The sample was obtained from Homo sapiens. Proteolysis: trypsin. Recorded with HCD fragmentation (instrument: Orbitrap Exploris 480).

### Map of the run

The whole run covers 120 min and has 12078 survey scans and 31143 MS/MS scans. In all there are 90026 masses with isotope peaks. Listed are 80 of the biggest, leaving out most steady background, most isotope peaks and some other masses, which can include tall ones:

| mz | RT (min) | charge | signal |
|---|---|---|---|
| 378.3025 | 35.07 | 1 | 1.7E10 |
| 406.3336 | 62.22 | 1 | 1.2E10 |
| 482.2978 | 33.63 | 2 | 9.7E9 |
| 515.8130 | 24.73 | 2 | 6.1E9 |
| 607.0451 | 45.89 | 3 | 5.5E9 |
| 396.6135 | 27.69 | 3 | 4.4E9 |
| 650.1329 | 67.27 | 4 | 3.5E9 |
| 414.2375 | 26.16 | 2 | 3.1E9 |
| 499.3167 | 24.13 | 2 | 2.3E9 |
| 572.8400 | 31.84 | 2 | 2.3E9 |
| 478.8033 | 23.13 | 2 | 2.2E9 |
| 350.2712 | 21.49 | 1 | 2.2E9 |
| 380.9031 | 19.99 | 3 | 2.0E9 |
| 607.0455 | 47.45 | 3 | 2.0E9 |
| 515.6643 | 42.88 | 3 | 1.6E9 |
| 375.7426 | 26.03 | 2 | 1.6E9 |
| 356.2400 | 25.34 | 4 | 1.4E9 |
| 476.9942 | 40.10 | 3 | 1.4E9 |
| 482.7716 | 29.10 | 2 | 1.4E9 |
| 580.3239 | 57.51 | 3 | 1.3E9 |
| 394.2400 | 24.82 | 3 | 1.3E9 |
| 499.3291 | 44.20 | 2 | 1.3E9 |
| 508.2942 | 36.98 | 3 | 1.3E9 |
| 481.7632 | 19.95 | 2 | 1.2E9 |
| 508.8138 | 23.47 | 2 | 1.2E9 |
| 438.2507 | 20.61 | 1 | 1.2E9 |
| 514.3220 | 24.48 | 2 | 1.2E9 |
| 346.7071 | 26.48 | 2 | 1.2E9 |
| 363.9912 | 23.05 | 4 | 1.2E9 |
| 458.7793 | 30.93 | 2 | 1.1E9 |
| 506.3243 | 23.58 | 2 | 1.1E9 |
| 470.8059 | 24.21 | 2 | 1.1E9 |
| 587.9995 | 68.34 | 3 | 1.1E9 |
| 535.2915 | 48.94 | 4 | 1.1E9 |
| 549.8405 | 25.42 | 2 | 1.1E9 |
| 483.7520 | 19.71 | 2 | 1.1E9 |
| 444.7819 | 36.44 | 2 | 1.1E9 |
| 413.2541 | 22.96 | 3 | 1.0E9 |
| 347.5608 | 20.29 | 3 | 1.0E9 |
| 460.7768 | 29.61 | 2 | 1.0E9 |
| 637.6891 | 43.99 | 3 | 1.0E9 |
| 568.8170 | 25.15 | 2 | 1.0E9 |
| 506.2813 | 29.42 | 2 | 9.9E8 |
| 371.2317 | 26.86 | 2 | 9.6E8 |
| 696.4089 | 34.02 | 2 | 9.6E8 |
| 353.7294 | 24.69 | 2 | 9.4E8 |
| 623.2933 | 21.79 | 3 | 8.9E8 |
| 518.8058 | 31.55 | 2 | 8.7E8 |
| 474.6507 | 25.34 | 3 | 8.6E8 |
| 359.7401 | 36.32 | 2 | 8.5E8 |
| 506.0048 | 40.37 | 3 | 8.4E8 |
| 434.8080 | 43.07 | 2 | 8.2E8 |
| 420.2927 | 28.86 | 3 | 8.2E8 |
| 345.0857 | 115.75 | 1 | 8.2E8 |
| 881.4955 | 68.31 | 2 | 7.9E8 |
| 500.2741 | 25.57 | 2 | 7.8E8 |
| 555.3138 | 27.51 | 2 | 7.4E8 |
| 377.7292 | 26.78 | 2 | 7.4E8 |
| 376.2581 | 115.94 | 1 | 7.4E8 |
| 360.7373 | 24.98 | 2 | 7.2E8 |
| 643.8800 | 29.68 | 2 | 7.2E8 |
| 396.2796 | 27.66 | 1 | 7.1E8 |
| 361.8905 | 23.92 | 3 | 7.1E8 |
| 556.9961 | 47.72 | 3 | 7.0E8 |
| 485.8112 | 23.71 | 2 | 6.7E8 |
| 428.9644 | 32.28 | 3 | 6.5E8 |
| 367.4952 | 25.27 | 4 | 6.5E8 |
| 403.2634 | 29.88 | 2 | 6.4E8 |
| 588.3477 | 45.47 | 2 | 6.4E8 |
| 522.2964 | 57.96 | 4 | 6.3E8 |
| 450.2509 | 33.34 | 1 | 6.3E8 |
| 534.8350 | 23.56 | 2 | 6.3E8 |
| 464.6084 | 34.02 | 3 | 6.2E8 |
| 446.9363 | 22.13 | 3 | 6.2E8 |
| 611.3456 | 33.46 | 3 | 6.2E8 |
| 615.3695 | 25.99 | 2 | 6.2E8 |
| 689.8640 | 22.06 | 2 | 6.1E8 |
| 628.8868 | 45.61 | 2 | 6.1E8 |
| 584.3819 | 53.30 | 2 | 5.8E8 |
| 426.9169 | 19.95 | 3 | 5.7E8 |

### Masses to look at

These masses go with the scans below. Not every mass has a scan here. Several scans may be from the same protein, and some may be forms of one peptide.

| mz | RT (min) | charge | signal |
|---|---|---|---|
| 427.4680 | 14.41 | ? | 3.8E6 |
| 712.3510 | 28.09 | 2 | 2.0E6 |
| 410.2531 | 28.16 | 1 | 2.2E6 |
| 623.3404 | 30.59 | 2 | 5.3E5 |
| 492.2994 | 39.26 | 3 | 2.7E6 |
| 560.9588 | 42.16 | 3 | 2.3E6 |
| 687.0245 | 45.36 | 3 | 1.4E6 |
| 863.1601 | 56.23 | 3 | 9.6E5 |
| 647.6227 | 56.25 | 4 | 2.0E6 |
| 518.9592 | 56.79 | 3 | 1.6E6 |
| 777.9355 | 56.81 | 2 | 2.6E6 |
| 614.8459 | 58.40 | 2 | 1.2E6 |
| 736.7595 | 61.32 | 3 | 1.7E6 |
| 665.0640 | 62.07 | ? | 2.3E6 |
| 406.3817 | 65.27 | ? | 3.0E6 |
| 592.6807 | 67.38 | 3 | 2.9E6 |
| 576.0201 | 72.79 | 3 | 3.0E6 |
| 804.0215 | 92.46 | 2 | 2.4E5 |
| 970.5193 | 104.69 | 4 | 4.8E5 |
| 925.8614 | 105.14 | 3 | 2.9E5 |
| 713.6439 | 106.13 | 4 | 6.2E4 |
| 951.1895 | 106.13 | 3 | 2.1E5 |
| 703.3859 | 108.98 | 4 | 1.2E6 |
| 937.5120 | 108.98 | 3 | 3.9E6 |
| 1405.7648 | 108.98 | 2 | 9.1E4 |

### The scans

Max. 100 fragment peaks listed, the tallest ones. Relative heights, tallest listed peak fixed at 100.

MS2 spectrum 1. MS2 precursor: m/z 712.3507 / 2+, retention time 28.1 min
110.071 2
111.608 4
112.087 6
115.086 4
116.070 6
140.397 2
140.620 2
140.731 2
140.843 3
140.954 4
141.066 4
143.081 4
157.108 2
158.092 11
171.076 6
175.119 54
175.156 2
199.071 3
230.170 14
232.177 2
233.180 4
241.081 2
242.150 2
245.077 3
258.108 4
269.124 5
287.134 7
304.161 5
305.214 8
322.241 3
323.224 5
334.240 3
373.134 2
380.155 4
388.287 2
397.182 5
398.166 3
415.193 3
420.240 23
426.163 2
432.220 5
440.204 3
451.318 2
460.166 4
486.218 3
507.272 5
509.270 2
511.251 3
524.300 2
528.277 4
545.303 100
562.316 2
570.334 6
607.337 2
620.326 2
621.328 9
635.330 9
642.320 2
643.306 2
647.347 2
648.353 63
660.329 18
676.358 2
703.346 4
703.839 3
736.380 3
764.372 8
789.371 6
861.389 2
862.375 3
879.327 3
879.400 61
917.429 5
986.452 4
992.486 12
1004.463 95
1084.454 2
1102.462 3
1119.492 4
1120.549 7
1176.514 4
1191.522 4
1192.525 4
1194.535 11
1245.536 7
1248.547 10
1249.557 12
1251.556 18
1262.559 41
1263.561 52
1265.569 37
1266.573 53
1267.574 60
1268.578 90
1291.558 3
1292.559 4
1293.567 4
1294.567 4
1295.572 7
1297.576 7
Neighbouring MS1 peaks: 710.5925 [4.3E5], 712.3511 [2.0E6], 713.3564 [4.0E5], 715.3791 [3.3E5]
Annotated peaks: y1 at 175.119; y2 at 304.161; y3 at 432.220; y4 at 545.303; y5 at 660.329; y6 at 789.371; y7 at 917.429; y8 at 1004.463; b1 at 420.240; b2 at 507.272; b3 at 635.330; b4 at 764.372; b5 at 879.400; b6 at 992.486; b7 at 1120.549; y1-H2O at 157.108; y1-NH3 at 158.092; y2-NH3 at 287.134; y3-NH3 at 415.193; y4-NH3 at 528.277; y5-H2O at 642.320; y5-NH3 at 643.306; y8-H2O at 986.452; b5-H2O at 861.389; b5-NH3 at 862.375; a3 at 607.337; a4 at 736.380; precursor-H2O^2 at 703.346; precursor-NH3^2 at 703.839; internal LQ at 242.150; internal ED at 245.077; internal QE at 258.108; internal QED at 373.134; internal SQED at 460.166; internal QEDL at 486.218; imm R-NH3 at 112.087; whole tag at 305.214
What it could be: {"[TMTpro]-DSQEDLQER": "high, 99%"}
Protein: Transcription elongation factor A protein-like 3 (TCEAL3, Q969E4) (or a close relative)

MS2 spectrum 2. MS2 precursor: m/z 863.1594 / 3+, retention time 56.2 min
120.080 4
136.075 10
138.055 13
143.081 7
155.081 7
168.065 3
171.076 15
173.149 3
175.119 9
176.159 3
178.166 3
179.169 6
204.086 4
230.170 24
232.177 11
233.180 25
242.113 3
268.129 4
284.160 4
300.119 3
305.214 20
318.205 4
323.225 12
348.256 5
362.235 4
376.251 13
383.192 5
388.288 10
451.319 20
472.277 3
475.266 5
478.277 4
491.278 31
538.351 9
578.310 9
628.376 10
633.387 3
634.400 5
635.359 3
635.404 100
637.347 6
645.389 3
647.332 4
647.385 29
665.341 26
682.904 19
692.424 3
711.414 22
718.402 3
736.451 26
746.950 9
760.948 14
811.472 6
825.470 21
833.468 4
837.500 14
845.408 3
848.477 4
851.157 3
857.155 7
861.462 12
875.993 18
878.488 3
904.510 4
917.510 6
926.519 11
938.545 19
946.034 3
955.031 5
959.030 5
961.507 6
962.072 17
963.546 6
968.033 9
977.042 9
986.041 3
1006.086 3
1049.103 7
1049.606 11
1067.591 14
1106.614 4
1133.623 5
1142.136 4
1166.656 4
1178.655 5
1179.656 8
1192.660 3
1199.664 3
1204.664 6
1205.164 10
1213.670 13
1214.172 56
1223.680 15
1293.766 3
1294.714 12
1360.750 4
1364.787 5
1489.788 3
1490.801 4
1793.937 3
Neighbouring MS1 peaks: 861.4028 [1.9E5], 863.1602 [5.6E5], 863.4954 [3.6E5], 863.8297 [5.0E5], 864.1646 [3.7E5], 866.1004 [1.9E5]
Annotated peaks: y1 at 451.319; y2 at 538.351; y3 at 635.404; y3^2 at 318.205; y4 at 736.451; y5 at 837.500; y6 at 938.545; y7 at 1067.591; y8 at 1166.656; y9 at 1223.680; y10 at 1294.714; y13^2 at 962.072; y15^2 at 1049.103; y16^2 at 1106.614; b1 at 376.251; b2 at 491.278; b3 at 578.310; b4 at 665.341; b6 at 861.462; b7 at 1293.766; b7^2 at 647.385; b8^2 at 682.904; b9^2 at 711.414; b10^2 at 760.948; b11^2 at 825.470; b12^2 at 875.993; b13^2 at 926.519; b14^2 at 977.042; b4-H2O at 647.332; b13-H2O^2 at 917.510; b14-H2O^2 at 968.033; a1 at 348.256; a4 at 637.347; a6 at 833.468; precursor-H2O^3 at 857.155; internal SPV at 284.160; whole tag at 305.214; y15^2 M+1 at 1049.606
What it could be: {"[TMTpro]-ADSSPVK[TMTpro]AGVETTTPSK[TMTpro]": "high, 99%"}
Protein: Immunoglobulin lambda constant 2 (IGLC2, P0DOY2) (or a close relative)

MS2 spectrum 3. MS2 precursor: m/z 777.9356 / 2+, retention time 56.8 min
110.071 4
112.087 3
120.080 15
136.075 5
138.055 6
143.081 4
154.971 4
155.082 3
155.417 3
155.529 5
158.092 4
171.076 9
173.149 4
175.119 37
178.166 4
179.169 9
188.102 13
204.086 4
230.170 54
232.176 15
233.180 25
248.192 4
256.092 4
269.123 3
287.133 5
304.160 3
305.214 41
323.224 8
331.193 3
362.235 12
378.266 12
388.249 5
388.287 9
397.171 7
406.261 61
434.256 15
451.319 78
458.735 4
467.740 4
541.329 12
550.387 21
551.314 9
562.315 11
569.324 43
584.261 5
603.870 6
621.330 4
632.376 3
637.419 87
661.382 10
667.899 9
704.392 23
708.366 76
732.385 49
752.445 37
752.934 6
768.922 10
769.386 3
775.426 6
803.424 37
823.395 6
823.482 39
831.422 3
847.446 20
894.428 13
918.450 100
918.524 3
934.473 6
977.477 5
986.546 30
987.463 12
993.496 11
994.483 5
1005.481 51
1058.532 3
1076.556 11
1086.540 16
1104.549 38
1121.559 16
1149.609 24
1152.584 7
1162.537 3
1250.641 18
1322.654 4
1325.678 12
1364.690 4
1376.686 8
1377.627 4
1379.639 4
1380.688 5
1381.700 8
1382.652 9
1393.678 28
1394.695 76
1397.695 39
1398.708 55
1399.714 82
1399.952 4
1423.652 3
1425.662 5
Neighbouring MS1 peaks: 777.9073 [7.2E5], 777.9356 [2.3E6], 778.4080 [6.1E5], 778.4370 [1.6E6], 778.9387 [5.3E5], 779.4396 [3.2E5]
Annotated peaks: y1 at 451.319; y2 at 550.387; y3 at 637.419; y4 at 752.445; y5 at 823.482; y6 at 986.546; y7 at 1149.609; b1 at 406.261; b2 at 569.324; b3 at 732.385; b4 at 803.424; b5 at 918.450; b6 at 1005.481; b7 at 1104.549; b2-H2O at 551.314; b6-H2O at 987.463; b7-H2O at 1086.540; a1 at 378.266; a2 at 541.329; a3 at 704.392; a4 at 775.426; a7 at 1076.556; precursor-H2O^2 at 768.922; imm Y at 136.075; whole tag at 305.214
What it could be: {"[TMTpro]-TYYADSVK[TMTpro]": "high, 99%"}
Protein: Immunoglobulin alpha-2 heavy chain (P0DOX2) (or a close relative)

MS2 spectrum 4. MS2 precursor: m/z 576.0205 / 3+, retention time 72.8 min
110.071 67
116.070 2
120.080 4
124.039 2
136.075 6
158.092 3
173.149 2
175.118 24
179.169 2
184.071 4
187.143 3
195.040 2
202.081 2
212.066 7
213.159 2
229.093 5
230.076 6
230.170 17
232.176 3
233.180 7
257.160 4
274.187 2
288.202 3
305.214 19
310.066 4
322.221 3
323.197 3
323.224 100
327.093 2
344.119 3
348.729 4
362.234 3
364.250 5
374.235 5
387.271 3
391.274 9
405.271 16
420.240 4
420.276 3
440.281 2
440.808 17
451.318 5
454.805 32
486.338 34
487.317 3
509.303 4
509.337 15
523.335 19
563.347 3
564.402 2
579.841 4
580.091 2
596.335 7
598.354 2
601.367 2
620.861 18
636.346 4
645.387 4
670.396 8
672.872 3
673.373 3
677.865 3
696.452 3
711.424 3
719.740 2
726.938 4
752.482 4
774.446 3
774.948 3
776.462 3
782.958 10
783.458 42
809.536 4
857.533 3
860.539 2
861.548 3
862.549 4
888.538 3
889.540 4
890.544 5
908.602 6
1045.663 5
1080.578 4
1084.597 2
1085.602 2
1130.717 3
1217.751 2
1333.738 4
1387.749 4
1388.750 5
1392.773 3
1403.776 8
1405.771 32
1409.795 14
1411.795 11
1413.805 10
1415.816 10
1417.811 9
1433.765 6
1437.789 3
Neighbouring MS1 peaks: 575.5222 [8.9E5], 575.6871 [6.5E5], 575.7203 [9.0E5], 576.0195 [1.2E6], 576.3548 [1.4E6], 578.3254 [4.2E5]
Annotated peaks: y1 at 175.118; y2 at 274.187; y3 at 387.271; y4 at 486.338; y5 at 601.367; y7 at 1130.717; y8 at 1217.751; b1 at 362.234; b2 at 509.303; b3 at 596.335; b5^2 at 563.347; b6^2 at 620.861; b7^2 at 670.396; b8^2 at 726.938; y1-NH3 at 158.092; y2-NH3 at 257.160; imm F at 120.080; whole tag at 305.214
What it could be: {"[TMTpro]-GFSPK[TMTpro]DVLVR": "high, 99%"}
Protein: Immunoglobulin alpha-2 heavy chain (P0DOX2) (or a close relative)

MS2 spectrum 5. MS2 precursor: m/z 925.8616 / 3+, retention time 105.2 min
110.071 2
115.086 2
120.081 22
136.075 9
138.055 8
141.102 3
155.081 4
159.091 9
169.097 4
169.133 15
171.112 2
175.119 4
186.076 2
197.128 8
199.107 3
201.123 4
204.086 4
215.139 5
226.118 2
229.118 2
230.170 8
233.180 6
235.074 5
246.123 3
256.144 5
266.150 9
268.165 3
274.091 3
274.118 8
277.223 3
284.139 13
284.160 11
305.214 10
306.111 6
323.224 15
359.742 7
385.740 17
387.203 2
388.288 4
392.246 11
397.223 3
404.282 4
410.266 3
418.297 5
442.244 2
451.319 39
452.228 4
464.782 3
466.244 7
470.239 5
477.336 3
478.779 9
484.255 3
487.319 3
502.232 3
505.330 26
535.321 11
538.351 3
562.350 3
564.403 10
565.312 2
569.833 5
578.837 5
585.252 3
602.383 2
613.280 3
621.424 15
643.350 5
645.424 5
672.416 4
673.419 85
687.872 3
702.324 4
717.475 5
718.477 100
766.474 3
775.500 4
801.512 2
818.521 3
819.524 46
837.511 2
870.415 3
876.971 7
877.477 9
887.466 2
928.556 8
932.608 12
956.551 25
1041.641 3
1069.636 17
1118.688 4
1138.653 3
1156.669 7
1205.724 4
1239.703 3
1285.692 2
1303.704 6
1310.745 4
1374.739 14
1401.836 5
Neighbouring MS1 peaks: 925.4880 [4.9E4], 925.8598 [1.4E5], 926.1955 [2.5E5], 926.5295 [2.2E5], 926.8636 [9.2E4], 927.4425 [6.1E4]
Annotated peaks: y1 at 451.319; y2 at 564.403; y3 at 621.424; y4 at 718.477; y4^2 at 359.742; y5 at 819.524; y5^2 at 410.266; y6 at 932.608; y7 at 1118.688; y8 at 1205.724; y10 at 1401.836; b1 at 392.246; b2 at 505.330; b3 at 602.383; b4 at 673.419; b6 at 956.551; b7 at 1069.636; b8 at 1156.669; b9 at 1303.704; b10 at 1374.739; y5-H2O at 801.512; b2-H2O at 487.319; b8-H2O at 1138.653; b9-CH4SO at 1239.703; b9-H2O at 1285.692; b10-CH4SO at 1310.745; a2 at 477.336; a4 at 645.424; a6 at 928.556; a7 at 1041.641; internal PA-CO at 141.102; internal PG at 155.081; internal PA at 169.097; internal PV-CO at 169.133; internal GL at 171.112; internal PV at 197.128; internal TP at 199.107; internal LS at 201.123; internal IT at 215.139; internal SM[Oxidation] at 235.074; internal SW-CO at 246.123; internal PW-CO at 256.144; internal PAP at 266.150; internal APV at 268.165; internal SW at 274.118; internal PW at 284.139; internal PVS at 284.160; internal SM[Oxidation]A at 306.111; internal WLS at 387.203; internal PWL at 397.223; internal PAPW at 452.228; internal PVSW at 470.239; internal PWLS at 484.255; internal PAPWL at 565.312; internal PWLSM[Oxidation]A at 702.324; imm W at 159.091; whole tag at 305.214
What it could be: {"[TMTpro]-SLPAPWLSM[Oxidation]APVSWITPGLK[TMTpro]": "high, 99%"}
Protein: Alpha-1B-glycoprotein (A1BG, P04217)

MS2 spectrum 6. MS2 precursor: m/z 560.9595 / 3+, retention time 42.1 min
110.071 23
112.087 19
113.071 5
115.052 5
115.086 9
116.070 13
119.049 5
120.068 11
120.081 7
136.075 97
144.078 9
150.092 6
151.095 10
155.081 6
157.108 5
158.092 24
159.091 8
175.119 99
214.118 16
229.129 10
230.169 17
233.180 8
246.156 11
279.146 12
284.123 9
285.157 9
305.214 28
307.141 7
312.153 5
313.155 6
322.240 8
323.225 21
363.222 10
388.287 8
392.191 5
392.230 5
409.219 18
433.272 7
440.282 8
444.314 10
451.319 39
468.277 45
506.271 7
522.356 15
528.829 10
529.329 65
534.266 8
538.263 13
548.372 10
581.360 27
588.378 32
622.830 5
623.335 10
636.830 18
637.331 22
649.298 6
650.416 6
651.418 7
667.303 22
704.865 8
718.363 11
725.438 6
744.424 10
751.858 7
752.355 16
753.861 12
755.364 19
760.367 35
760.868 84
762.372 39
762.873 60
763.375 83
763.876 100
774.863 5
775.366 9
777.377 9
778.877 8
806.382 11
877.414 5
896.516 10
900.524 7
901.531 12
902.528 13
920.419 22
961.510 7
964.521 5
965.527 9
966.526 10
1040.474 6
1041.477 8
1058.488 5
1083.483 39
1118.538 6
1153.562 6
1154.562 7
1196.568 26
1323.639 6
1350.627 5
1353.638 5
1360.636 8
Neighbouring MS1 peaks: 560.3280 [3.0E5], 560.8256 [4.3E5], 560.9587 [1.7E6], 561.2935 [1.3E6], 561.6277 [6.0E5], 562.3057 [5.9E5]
Annotated peaks: y1 at 175.119; y2 at 246.156; y3 at 409.219; y4 at 538.263; y5 at 667.303; y7^3 at 313.155; b1 at 468.277; b2 at 581.360; b3 at 744.424; b7^2 at 636.830; b8^2 at 718.363; y1-H2O at 157.108; y1-NH3 at 158.092; y2-NH3 at 229.129; y3-NH3 at 392.191; y5-H2O at 649.298; y6-NH3 at 806.382; y7-NH3 at 920.419; y8-NH3 at 1083.483; y9-NH3 at 1196.568; a1 at 440.282; imm R-NH3 at 112.087; imm Y at 136.075; whole tag at 305.214; b7^2 M+1 at 637.331
What it could be: {"[TMTpro]-YIYNREEYAR": "high, 99%"}
Protein: HLA class II histocompatibility antigen, DQ beta 1 chain (HLA-DQB1, P01920)

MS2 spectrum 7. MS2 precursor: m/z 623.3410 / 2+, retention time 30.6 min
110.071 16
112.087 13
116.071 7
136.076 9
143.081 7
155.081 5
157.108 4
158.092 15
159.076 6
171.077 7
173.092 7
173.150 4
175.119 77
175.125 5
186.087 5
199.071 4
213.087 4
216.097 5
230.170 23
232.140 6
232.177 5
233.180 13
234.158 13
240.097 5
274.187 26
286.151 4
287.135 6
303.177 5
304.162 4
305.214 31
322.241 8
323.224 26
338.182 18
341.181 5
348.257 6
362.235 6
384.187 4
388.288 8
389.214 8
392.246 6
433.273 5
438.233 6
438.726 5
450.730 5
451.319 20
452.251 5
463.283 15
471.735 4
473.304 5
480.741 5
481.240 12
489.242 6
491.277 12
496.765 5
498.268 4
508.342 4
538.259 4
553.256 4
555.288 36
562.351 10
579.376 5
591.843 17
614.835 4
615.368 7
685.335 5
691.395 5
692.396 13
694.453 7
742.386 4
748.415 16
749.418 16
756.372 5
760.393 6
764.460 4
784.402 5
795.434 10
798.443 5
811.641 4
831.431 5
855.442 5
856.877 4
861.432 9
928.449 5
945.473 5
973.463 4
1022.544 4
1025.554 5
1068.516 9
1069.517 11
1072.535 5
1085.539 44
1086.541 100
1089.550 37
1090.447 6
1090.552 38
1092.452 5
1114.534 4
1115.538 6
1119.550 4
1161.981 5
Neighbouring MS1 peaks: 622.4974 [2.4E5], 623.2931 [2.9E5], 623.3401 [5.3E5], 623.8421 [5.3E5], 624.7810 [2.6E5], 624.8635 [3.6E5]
Annotated peaks: y1 at 175.119; y2 at 304.162; y4 at 498.268; y5 at 555.288; b1 at 392.246; b2 at 463.283; b3 at 562.351; b4 at 691.395; b5 at 748.415; y1-H2O at 157.108; y1-NH3 at 158.092; y2-H2O at 286.151; y2-NH3 at 287.135; y3-NH3 at 384.187; y4-NH3 at 481.240; y5-NH3 at 538.259; imm R-NH3 at 112.087; whole tag at 305.214
What it could be: {"[TMTpro]-SAVEGPPER": "high, 99%"}
Protein: Immunoglobulin alpha-2 heavy chain (P0DOX2)

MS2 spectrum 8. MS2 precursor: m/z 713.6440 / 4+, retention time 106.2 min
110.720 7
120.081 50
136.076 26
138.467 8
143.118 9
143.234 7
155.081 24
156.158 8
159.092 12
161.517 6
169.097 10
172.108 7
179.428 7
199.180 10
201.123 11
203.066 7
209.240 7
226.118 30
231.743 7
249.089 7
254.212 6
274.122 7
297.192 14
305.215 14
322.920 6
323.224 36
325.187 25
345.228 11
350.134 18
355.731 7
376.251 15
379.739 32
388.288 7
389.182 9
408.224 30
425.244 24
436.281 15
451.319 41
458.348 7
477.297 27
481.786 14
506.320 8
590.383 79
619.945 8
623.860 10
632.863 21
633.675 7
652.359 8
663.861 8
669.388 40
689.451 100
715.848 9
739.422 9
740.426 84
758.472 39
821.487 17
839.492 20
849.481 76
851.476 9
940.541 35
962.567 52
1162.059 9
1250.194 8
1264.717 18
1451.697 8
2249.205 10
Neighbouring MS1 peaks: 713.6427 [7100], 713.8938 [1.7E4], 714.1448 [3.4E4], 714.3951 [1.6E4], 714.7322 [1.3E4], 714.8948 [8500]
Annotated peaks: y1 at 451.319; y2 at 669.388; y3 at 740.426; y4 at 839.492; y5 at 940.541; y9 at 1264.717; y9^2 at 632.863; b1 at 376.251; b2 at 477.297; b3 at 590.383; b4 at 689.451; b5 at 849.481; b6 at 962.567; y2-NH3 at 652.359; y4-H2O at 821.487; y9-H2O^2 at 623.860; internal PG at 155.081; internal IS at 201.123; internal SD at 203.066; internal PGA at 226.118; internal C[Carbamidomethyl]L at 274.122; internal PGAV at 325.187; internal SDF at 350.134; internal VAW[Dioxidation] at 389.182; imm F at 120.081; imm Y at 136.076; imm W at 159.092; whole tag at 305.215
What it could be: {"[TMTpro]-ATLVC[Carbamidomethyl]LISDFYPGAVTVAW[Dioxidation]K[TMTpro]": "fairly high, 90%"}
Protein: Immunoglobulin lambda constant 2 (IGLC2, P0DOY2) (or a close relative)

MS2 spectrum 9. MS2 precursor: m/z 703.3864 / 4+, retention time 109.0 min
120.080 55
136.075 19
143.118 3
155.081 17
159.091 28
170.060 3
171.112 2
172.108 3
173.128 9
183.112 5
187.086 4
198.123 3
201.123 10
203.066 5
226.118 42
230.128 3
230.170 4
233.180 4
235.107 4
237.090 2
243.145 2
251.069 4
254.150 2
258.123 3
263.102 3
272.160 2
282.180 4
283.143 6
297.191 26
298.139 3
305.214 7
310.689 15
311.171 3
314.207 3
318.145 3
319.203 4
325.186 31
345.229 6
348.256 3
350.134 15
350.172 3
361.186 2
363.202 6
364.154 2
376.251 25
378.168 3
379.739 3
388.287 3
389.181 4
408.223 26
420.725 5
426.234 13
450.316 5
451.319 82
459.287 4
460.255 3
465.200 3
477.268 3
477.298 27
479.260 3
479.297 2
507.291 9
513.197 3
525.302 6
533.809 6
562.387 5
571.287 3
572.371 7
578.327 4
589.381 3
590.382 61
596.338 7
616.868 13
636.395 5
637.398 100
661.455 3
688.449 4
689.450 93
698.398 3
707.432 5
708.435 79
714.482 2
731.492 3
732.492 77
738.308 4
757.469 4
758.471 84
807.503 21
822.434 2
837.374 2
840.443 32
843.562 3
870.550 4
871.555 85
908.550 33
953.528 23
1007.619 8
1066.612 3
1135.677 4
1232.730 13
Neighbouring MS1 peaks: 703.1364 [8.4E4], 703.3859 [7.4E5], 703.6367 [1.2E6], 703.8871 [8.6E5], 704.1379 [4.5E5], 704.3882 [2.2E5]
Against scan 8, this peptide measures about 41.03 Da lighter. Shared peaks include that scan's b1, b2, b3, b4 and y1.
Annotated peaks: y1 at 451.319; y2 at 637.398; y2^2 at 319.203; y3 at 708.435; y4 at 807.503; y5 at 908.550; y6 at 1007.619; y8 at 1135.677; y9 at 1232.730; y9^2 at 616.868; y10^2 at 698.398; b1 at 376.251; b2 at 477.298; b3 at 590.382; b4 at 689.450; b5 at 840.443; b6 at 953.528; b7 at 1066.612; y2-NH3^2 at 310.689; b2-H2O at 459.287; b3-H2O at 572.371; b5-H2O at 822.434; a1 at 348.256; a3 at 562.387; a4 at 661.455; internal AV-CO at 143.118; internal PG at 155.081; internal AV at 171.112; internal IS-CO at 173.128; internal IS-H2O at 183.112; internal IS at 201.123; internal SD at 203.066; internal PGA at 226.118; internal AW-CO at 230.128; internal DF-CO at 235.107; internal VC[Trioxidation] at 251.069; internal AVT-H2O at 254.150; internal AW at 258.123; internal DF at 263.102; internal AVT at 272.160; internal TLV at 314.207; internal YPG at 318.145; internal PGAV at 325.186; internal SDF at 350.134; internal LVC[Trioxidation] at 364.154; internal C[Trioxidation]LI at 378.168; internal YPGA at 389.181; internal PGAVT at 426.234; internal TLVC[Trioxidation] at 465.200; internal SDFY at 513.197; internal PGAVTV at 525.302; imm F at 120.080; imm Y at 136.075; imm W at 159.091; whole tag at 305.214
What it could be: {"[TMTpro]-ATLVC[Trioxidation]LISDFYPGAVTVAWK[TMTpro]": "fairly high, 90%"}
Protein: Immunoglobulin lambda constant 2 (IGLC2, P0DOY2) (or a close relative)

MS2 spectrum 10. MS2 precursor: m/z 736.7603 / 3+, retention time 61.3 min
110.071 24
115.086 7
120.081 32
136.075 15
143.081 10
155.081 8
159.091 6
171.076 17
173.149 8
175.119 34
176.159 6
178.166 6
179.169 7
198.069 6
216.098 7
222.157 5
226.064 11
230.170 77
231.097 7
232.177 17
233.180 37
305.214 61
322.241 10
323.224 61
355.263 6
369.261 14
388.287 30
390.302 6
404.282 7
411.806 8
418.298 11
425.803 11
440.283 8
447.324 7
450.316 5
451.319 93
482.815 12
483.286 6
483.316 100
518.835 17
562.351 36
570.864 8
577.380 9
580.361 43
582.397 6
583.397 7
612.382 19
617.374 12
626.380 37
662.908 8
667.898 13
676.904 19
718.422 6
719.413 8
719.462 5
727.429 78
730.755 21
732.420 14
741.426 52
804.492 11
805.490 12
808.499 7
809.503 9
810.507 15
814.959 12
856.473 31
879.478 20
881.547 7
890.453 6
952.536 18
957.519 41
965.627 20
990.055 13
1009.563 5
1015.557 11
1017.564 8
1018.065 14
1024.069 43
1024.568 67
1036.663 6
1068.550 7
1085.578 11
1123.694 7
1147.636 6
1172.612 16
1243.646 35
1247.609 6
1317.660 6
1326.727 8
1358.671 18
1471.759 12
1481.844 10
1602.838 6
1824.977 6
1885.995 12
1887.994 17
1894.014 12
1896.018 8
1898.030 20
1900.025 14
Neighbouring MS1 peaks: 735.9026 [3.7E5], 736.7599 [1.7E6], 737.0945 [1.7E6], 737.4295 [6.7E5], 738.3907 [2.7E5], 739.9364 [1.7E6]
Annotated peaks: y1 at 451.319; y2 at 580.361; y3 at 727.429; y4 at 856.473; y5 at 957.519; y6 at 1085.578; y7 at 1172.612; y8 at 1243.646; y9 at 1358.671; y10 at 1471.759; b1^2 at 369.261; b2^2 at 425.803; b3 at 965.627; b3^2 at 483.316; b4 at 1036.663; b4^2 at 518.835; b5 at 1123.694; b5^2 at 562.351; b6^2 at 626.380; b7^2 at 676.904; b8 at 1481.844; b8^2 at 741.426; b9^2 at 814.959; b10^2 at 879.478; y6-NH3 at 1068.550; b6-H2O^2 at 617.374; b7-H2O^2 at 667.898; b8-H2O^2 at 732.420; precursor-H2O^3 at 730.755; internal SQ at 216.098; internal TE at 231.097; imm F at 120.081; whole tag at 305.214
What it could be: {"[TMTpro]-K[TMTpro]IDASQTEFEK[TMTpro]": "high, 99%"}
Protein: Protein transport protein Sec31A (SEC31A, O94979)

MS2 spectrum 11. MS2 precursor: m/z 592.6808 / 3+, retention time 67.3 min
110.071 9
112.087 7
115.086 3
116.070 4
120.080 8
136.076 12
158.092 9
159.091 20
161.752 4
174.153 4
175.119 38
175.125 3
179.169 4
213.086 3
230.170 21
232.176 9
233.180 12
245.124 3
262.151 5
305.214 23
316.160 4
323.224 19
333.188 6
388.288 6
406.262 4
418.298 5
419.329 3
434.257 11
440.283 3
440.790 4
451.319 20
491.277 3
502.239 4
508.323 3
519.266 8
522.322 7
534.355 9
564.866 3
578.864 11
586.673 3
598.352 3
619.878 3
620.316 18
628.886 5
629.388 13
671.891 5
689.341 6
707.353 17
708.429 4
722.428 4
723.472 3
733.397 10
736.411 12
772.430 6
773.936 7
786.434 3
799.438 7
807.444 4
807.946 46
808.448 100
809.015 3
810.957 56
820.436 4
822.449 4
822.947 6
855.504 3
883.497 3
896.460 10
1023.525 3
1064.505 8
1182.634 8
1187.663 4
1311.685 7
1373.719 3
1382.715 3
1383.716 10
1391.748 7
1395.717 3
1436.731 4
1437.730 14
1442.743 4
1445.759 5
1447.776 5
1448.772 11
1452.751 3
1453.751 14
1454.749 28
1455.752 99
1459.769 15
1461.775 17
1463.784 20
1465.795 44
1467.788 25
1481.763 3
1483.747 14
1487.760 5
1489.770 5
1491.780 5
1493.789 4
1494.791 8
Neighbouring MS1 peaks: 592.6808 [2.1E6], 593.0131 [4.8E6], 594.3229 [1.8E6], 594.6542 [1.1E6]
Annotated peaks: y1 at 175.119; y2 at 262.151; y3 at 333.188; y4 at 519.266; y5 at 620.316; y6 at 733.397; y7 at 896.460; b2^2 at 440.790; b3^2 at 522.322; b4^2 at 578.864; b5^2 at 629.388; b6^2 at 722.428; y1-NH3 at 158.092; y2-NH3 at 245.124; y3-NH3 at 316.160; y4-NH3 at 502.239; precursor-H2O^3 at 586.673; imm R-NH3 at 112.087; imm Y at 136.076; imm W at 159.091; whole tag at 305.214
What it could be: {"[TMTpro]-E[Methyl]K[TMTpro]YLTWASR": "fairly high, 90%"}
Protein: Immunoglobulin alpha-2 heavy chain (P0DOX2) (or a close relative)

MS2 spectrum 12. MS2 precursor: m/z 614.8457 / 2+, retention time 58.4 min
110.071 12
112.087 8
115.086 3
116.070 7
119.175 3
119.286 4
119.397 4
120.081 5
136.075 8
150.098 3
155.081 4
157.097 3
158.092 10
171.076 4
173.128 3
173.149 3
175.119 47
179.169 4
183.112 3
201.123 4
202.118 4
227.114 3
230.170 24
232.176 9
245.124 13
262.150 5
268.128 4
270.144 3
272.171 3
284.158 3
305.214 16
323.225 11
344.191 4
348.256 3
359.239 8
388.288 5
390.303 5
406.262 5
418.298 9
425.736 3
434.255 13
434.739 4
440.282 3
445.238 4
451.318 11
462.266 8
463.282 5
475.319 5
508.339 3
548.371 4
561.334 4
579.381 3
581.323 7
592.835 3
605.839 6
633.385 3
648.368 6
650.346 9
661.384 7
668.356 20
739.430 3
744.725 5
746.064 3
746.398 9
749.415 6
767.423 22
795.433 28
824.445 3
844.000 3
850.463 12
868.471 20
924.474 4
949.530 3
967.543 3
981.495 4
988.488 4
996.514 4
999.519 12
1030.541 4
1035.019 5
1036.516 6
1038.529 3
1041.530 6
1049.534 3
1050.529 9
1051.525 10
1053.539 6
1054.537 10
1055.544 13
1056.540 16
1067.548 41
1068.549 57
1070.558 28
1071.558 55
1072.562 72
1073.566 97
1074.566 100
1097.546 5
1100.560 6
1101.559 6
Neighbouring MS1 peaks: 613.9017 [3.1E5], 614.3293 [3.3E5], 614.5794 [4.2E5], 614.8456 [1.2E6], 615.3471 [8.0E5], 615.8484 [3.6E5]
Annotated peaks: y1 at 175.119; y2 at 262.150; y4 at 462.266; y5 at 561.334; y6 at 648.368; y7 at 795.433; b1 at 434.255; b2 at 581.323; b3 at 668.356; b4 at 767.423; b5 at 868.471; b6 at 967.543; y1-NH3 at 158.092; y2-NH3 at 245.124; y3-NH3 at 344.191; y4-NH3 at 445.238; b3-H2O at 650.346; b4-H2O at 749.415; b5-H2O at 850.463; b6-H2O at 949.530; a1 at 406.262; a4 at 739.430; precursor-H2O^2 at 605.839; imm R-NH3 at 112.087; imm F at 120.081; whole tag at 305.214
What it could be: {"[TMTpro]-EFSVTVSR": "high, 99%"}
Protein: Cytospin-B (SPECC1, Q5M775)

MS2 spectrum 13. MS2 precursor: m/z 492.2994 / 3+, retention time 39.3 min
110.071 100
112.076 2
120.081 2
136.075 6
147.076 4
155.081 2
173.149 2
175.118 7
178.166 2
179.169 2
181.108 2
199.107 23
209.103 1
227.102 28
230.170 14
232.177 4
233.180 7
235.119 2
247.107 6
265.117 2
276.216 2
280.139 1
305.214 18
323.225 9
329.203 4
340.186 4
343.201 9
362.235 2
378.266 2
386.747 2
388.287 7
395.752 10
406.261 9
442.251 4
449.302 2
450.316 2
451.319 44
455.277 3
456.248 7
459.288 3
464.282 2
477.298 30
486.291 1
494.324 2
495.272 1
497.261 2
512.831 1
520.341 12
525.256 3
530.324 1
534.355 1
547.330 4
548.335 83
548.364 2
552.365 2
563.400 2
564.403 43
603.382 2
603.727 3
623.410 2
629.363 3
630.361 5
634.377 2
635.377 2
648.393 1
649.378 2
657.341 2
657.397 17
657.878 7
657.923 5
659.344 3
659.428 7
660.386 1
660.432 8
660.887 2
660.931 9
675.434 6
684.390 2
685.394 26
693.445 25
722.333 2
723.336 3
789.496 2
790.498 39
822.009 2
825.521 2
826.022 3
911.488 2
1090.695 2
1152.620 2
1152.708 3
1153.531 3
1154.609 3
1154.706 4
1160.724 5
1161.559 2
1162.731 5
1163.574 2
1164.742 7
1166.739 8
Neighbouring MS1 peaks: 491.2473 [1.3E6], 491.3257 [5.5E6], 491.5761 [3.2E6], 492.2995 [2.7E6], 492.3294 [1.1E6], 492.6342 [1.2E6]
Annotated peaks: y1 at 451.319; y2 at 564.403; y3 at 693.445; y4 at 790.498; y4^2 at 395.752; y5^2 at 464.282; b1 at 406.261; b2 at 477.298; b3 at 548.335; b4 at 685.394; b4^2 at 343.201; b6 at 911.488; b6^2 at 456.248; y3-H2O at 675.434; y4-H2O^2 at 386.747; y5-H2O^2 at 455.277; b2-H2O at 459.288; b3-H2O at 530.324; a1 at 378.266; a2 at 449.302; a3 at 520.341; a4 at 657.397; internal AH-CO at 181.108; internal PE-CO at 199.107; internal AH at 209.103; internal PE at 227.102; internal HP at 235.119; internal AAH at 280.139; internal PEL at 340.186; imm H at 110.071; whole tag at 305.214
What it could be: {"[TMTpro]-TAAHPELK[TMTpro]": "high, 99%"}
Protein: Immunoglobulin alpha-2 heavy chain (P0DOX2) (or a close relative)

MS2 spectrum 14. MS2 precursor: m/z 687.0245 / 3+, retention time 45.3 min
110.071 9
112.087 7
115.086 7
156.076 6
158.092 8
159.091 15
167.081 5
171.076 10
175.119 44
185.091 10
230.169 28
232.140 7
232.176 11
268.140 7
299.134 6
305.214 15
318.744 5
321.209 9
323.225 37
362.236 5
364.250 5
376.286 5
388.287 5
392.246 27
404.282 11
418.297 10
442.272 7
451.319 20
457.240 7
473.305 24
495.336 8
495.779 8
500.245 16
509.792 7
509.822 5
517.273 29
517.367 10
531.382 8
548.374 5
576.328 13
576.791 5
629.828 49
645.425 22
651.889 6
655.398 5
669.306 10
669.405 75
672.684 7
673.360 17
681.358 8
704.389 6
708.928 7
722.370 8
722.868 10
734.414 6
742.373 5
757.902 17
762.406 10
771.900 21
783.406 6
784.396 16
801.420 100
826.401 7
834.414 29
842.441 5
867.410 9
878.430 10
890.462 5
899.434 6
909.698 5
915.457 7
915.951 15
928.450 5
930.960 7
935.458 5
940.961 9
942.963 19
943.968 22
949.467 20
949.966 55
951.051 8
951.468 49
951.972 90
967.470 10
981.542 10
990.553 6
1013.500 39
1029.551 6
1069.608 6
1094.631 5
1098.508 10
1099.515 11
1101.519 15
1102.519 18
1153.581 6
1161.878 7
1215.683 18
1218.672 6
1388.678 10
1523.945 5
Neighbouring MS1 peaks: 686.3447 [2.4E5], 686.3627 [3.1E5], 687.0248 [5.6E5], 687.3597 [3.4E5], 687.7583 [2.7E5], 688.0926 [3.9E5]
Annotated peaks: y1 at 175.119; y2 at 232.140; y5 at 517.273; y7 at 673.360; y8 at 801.420; y10 at 1013.500; y13^2 at 742.373; y15^2 at 834.414; b1 at 392.246; b3 at 576.328; b4 at 762.406; b5 at 890.462; b8^2 at 629.828; b10^2 at 722.370; b11^2 at 771.900; y1-NH3 at 158.092; y5-NH3 at 500.245; y8-H2O at 783.406; y8-NH3 at 784.396; y11-NH3^2 at 576.791; b6-NH3 at 1029.551; a1 at 364.250; a4 at 734.414; imm R-NH3 at 112.087; imm W at 159.091; whole tag at 305.214; b10^2 M+1 at 722.868
What it could be: {"[TMTpro]-SPSWQRPN[Deamidated]QGVPSTGR": "high, 99%"}
Protein: PDZ and LIM domain protein 5 (PDLIM5, Q96HC4)

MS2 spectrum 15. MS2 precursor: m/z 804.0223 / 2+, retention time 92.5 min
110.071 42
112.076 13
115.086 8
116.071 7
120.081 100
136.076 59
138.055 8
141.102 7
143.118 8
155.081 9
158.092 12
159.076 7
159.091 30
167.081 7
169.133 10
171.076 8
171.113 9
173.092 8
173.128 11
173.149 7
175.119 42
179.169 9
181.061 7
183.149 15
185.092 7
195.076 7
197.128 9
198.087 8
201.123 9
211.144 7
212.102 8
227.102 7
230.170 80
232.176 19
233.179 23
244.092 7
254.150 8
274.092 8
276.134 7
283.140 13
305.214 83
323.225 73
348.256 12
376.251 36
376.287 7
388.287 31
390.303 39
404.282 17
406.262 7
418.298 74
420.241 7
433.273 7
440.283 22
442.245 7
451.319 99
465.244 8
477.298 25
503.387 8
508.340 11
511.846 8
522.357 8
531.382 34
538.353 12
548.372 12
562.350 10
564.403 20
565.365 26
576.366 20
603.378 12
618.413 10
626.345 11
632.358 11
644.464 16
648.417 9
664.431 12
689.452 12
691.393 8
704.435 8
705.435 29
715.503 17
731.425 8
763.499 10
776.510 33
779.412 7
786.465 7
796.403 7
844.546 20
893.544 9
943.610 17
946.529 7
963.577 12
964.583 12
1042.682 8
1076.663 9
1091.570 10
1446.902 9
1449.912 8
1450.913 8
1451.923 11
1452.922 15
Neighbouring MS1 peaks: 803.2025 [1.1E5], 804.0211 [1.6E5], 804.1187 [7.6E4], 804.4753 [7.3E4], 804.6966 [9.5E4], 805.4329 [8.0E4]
Annotated peaks: y1 at 451.319; y2 at 565.365; y3 at 664.431; y4 at 763.499; y6 at 963.577; y7 at 1076.663; b1 at 418.298; b2 at 531.382; b3 at 644.464; b4 at 715.503; b5 at 844.546; b6 at 943.610; b7 at 1042.682; a1 at 390.303; a2 at 503.387; whole tag at 305.214; y6 M+1 at 964.583
What it could be: {"[TMTpro]-IIIAEVVNK[TMTpro]": "high, 99%"}
Protein: Unconventional myosin-Ib (MYO1B, O43795)

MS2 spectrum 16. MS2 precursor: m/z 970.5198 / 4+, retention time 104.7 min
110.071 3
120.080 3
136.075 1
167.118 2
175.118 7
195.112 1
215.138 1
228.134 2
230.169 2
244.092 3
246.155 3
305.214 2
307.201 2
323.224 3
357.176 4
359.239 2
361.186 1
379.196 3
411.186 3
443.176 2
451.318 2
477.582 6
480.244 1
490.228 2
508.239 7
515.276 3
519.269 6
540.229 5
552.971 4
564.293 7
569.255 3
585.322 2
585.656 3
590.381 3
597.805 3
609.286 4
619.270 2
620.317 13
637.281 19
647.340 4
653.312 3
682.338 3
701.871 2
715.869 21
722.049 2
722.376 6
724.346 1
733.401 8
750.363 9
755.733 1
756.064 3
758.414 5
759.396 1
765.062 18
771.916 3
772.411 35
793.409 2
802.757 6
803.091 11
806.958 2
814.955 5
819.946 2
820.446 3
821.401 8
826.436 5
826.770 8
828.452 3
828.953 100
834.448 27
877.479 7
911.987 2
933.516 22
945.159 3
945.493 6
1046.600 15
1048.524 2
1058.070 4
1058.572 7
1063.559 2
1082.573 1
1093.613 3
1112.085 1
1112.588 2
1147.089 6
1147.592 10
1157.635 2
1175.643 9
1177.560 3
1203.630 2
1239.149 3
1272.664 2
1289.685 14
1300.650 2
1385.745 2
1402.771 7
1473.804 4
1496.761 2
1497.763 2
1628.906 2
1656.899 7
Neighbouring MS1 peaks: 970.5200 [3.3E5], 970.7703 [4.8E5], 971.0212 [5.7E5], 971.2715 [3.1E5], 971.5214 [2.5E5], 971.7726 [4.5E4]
Annotated peaks: y1 at 175.118; y2 at 246.155; y3 at 359.239; y4 at 519.269; y5 at 620.317; y6 at 733.401; y7 at 834.448; y8 at 933.516; y9 at 1046.600; y10 at 1175.643; y11 at 1289.685; y12 at 1402.771; y13 at 1473.804; y19^2 at 1063.559; y20^2 at 1112.085; b3 at 564.293; b8^2 at 597.805; b9^2 at 647.340; b10^2 at 715.869; b10^3 at 477.582; b11^2 at 772.411; b11^3 at 515.276; b12 at 1656.899; b12^2 at 828.953; b12^3 at 552.971; b13^2 at 877.479; b13^3 at 585.322; b17^2 at 1082.573; b17^3 at 722.049; b18^2 at 1147.089; b18^3 at 765.062; b19^2 at 1203.630; b19^3 at 802.757; b20^2 at 1239.149; b20^3 at 826.436; b23^3 at 945.159; y10-H2O at 1157.635; y11-NH3 at 1272.664; y12-NH3 at 1385.745; b12-H2O^2 at 819.946; b12-NH3^2 at 820.446; a12 at 1628.906; internal PP-CO at 167.118; internal PP at 195.112; internal TL at 215.138; internal LN at 228.134; internal NE at 244.092; internal LNE at 357.176; internal PPPS at 379.196; internal PPSE at 411.186; internal PSEE at 443.176; internal PPPSE at 508.239; internal PPSEE at 540.229; internal PPPSEE at 637.281; internal PPSEEL at 653.312; imm H at 110.071; imm F at 120.080; whole tag at 305.214; b13^3 M+1 at 585.656; b19^3 M+1 at 803.091; b20^3 M+1 at 826.770; b23^3 M+1 at 945.493; y20^2 M+1 at 1112.588; b18^2 M+1 at 1147.592
What it could be: {"[TMTpro]-SGN[Deamidated]TFRPEVHLLPPPSEELALNELVTLTC[Carbamidomethyl]LAR": "fairly high, 95%"}
Protein: Immunoglobulin alpha-2 heavy chain (P0DOX2) (or a close relative)

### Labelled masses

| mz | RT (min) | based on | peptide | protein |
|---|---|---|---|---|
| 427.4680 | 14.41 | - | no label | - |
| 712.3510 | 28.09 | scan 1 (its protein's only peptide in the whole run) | [TMTpro]-DSQEDLQER | TCEAL3 (or a close relative) (rests on one peptide) |
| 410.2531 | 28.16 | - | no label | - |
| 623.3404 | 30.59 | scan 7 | [TMTpro]-SAVEGPPER | Immunoglobulin alpha-2 heavy chain (P0DOX2) |
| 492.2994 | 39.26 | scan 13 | [TMTpro]-TAAHPELK[TMTpro] | Immunoglobulin alpha-2 heavy chain (P0DOX2) (or a close relative) |
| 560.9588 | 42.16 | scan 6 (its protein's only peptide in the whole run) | [TMTpro]-YIYNREEYAR | HLA-DQB1 (rests on one peptide) |
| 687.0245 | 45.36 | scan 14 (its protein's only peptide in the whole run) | [TMTpro]-SPSWQRPN[Deamidated]QGVPSTGR | PDLIM5 (rests on one peptide) |
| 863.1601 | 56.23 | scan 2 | [TMTpro]-ADSSPVK[TMTpro]AGVETTTPSK[TMTpro] | IGLC2 (or a close relative) |
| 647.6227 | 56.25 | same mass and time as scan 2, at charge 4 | [TMTpro]-ADSSPVK[TMTpro]AGVETTTPSK[TMTpro] | IGLC2 (or a close relative) |
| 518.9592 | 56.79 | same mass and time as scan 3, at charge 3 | [TMTpro]-TYYADSVK[TMTpro] | Immunoglobulin alpha-2 heavy chain (P0DOX2) (or a close relative) |
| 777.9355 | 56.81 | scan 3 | [TMTpro]-TYYADSVK[TMTpro] | Immunoglobulin alpha-2 heavy chain (P0DOX2) (or a close relative) |
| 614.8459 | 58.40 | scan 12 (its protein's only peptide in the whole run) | [TMTpro]-EFSVTVSR | SPECC1 (rests on one peptide) |
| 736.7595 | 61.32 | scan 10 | [TMTpro]-K[TMTpro]IDASQTEFEK[TMTpro] | SEC31A |
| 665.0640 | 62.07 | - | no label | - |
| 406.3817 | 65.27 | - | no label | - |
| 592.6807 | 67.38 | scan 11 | [TMTpro]-E[Methyl]K[TMTpro]YLTWASR | Immunoglobulin alpha-2 heavy chain (P0DOX2) (or a close relative) |
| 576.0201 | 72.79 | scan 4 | [TMTpro]-GFSPK[TMTpro]DVLVR | Immunoglobulin alpha-2 heavy chain (P0DOX2) (or a close relative) |
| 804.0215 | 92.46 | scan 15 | [TMTpro]-IIIAEVVNK[TMTpro] | MYO1B |
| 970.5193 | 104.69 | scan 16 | [TMTpro]-SGN[Deamidated]TFRPEVHLLPPPSEELALNELVTLTC[Carbamidomethyl]LAR | Immunoglobulin alpha-2 heavy chain (P0DOX2) (or a close relative) |
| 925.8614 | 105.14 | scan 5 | [TMTpro]-SLPAPWLSM[Oxidation]APVSWITPGLK[TMTpro] | A1BG |
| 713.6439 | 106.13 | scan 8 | [TMTpro]-ATLVC[Carbamidomethyl]LISDFYPGAVTVAW[Dioxidation]K[TMTpro] | IGLC2 (or a close relative) |
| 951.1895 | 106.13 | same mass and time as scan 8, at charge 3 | [TMTpro]-ATLVC[Carbamidomethyl]LISDFYPGAVTVAW[Dioxidation]K[TMTpro] | IGLC2 (or a close relative) |
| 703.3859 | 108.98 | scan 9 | [TMTpro]-ATLVC[Trioxidation]LISDFYPGAVTVAWK[TMTpro] | IGLC2 (or a close relative) |
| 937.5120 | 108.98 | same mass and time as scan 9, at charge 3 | [TMTpro]-ATLVC[Trioxidation]LISDFYPGAVTVAWK[TMTpro] | IGLC2 (or a close relative) |
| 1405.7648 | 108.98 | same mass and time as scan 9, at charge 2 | [TMTpro]-ATLVC[Trioxidation]LISDFYPGAVTVAWK[TMTpro] | IGLC2 (or a close relative) |

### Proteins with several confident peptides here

- Scans 2, 8 and 9: 2 peptides of Immunoglobulin lambda constant 2 (IGLC2, P0DOY2). These scans cover residues 24-60 of its 106 residues. Each could also come from a close relative.
- Scans 3, 4, 7, 11, 13 and 16: 6 peptides of Immunoglobulin alpha-2 heavy chain (P0DOX2). These scans cover residues 57-64, 271-279, 307-314, 324-365 and 376-384 of its 455 residues. 5 of the peptides could also come from a close relative.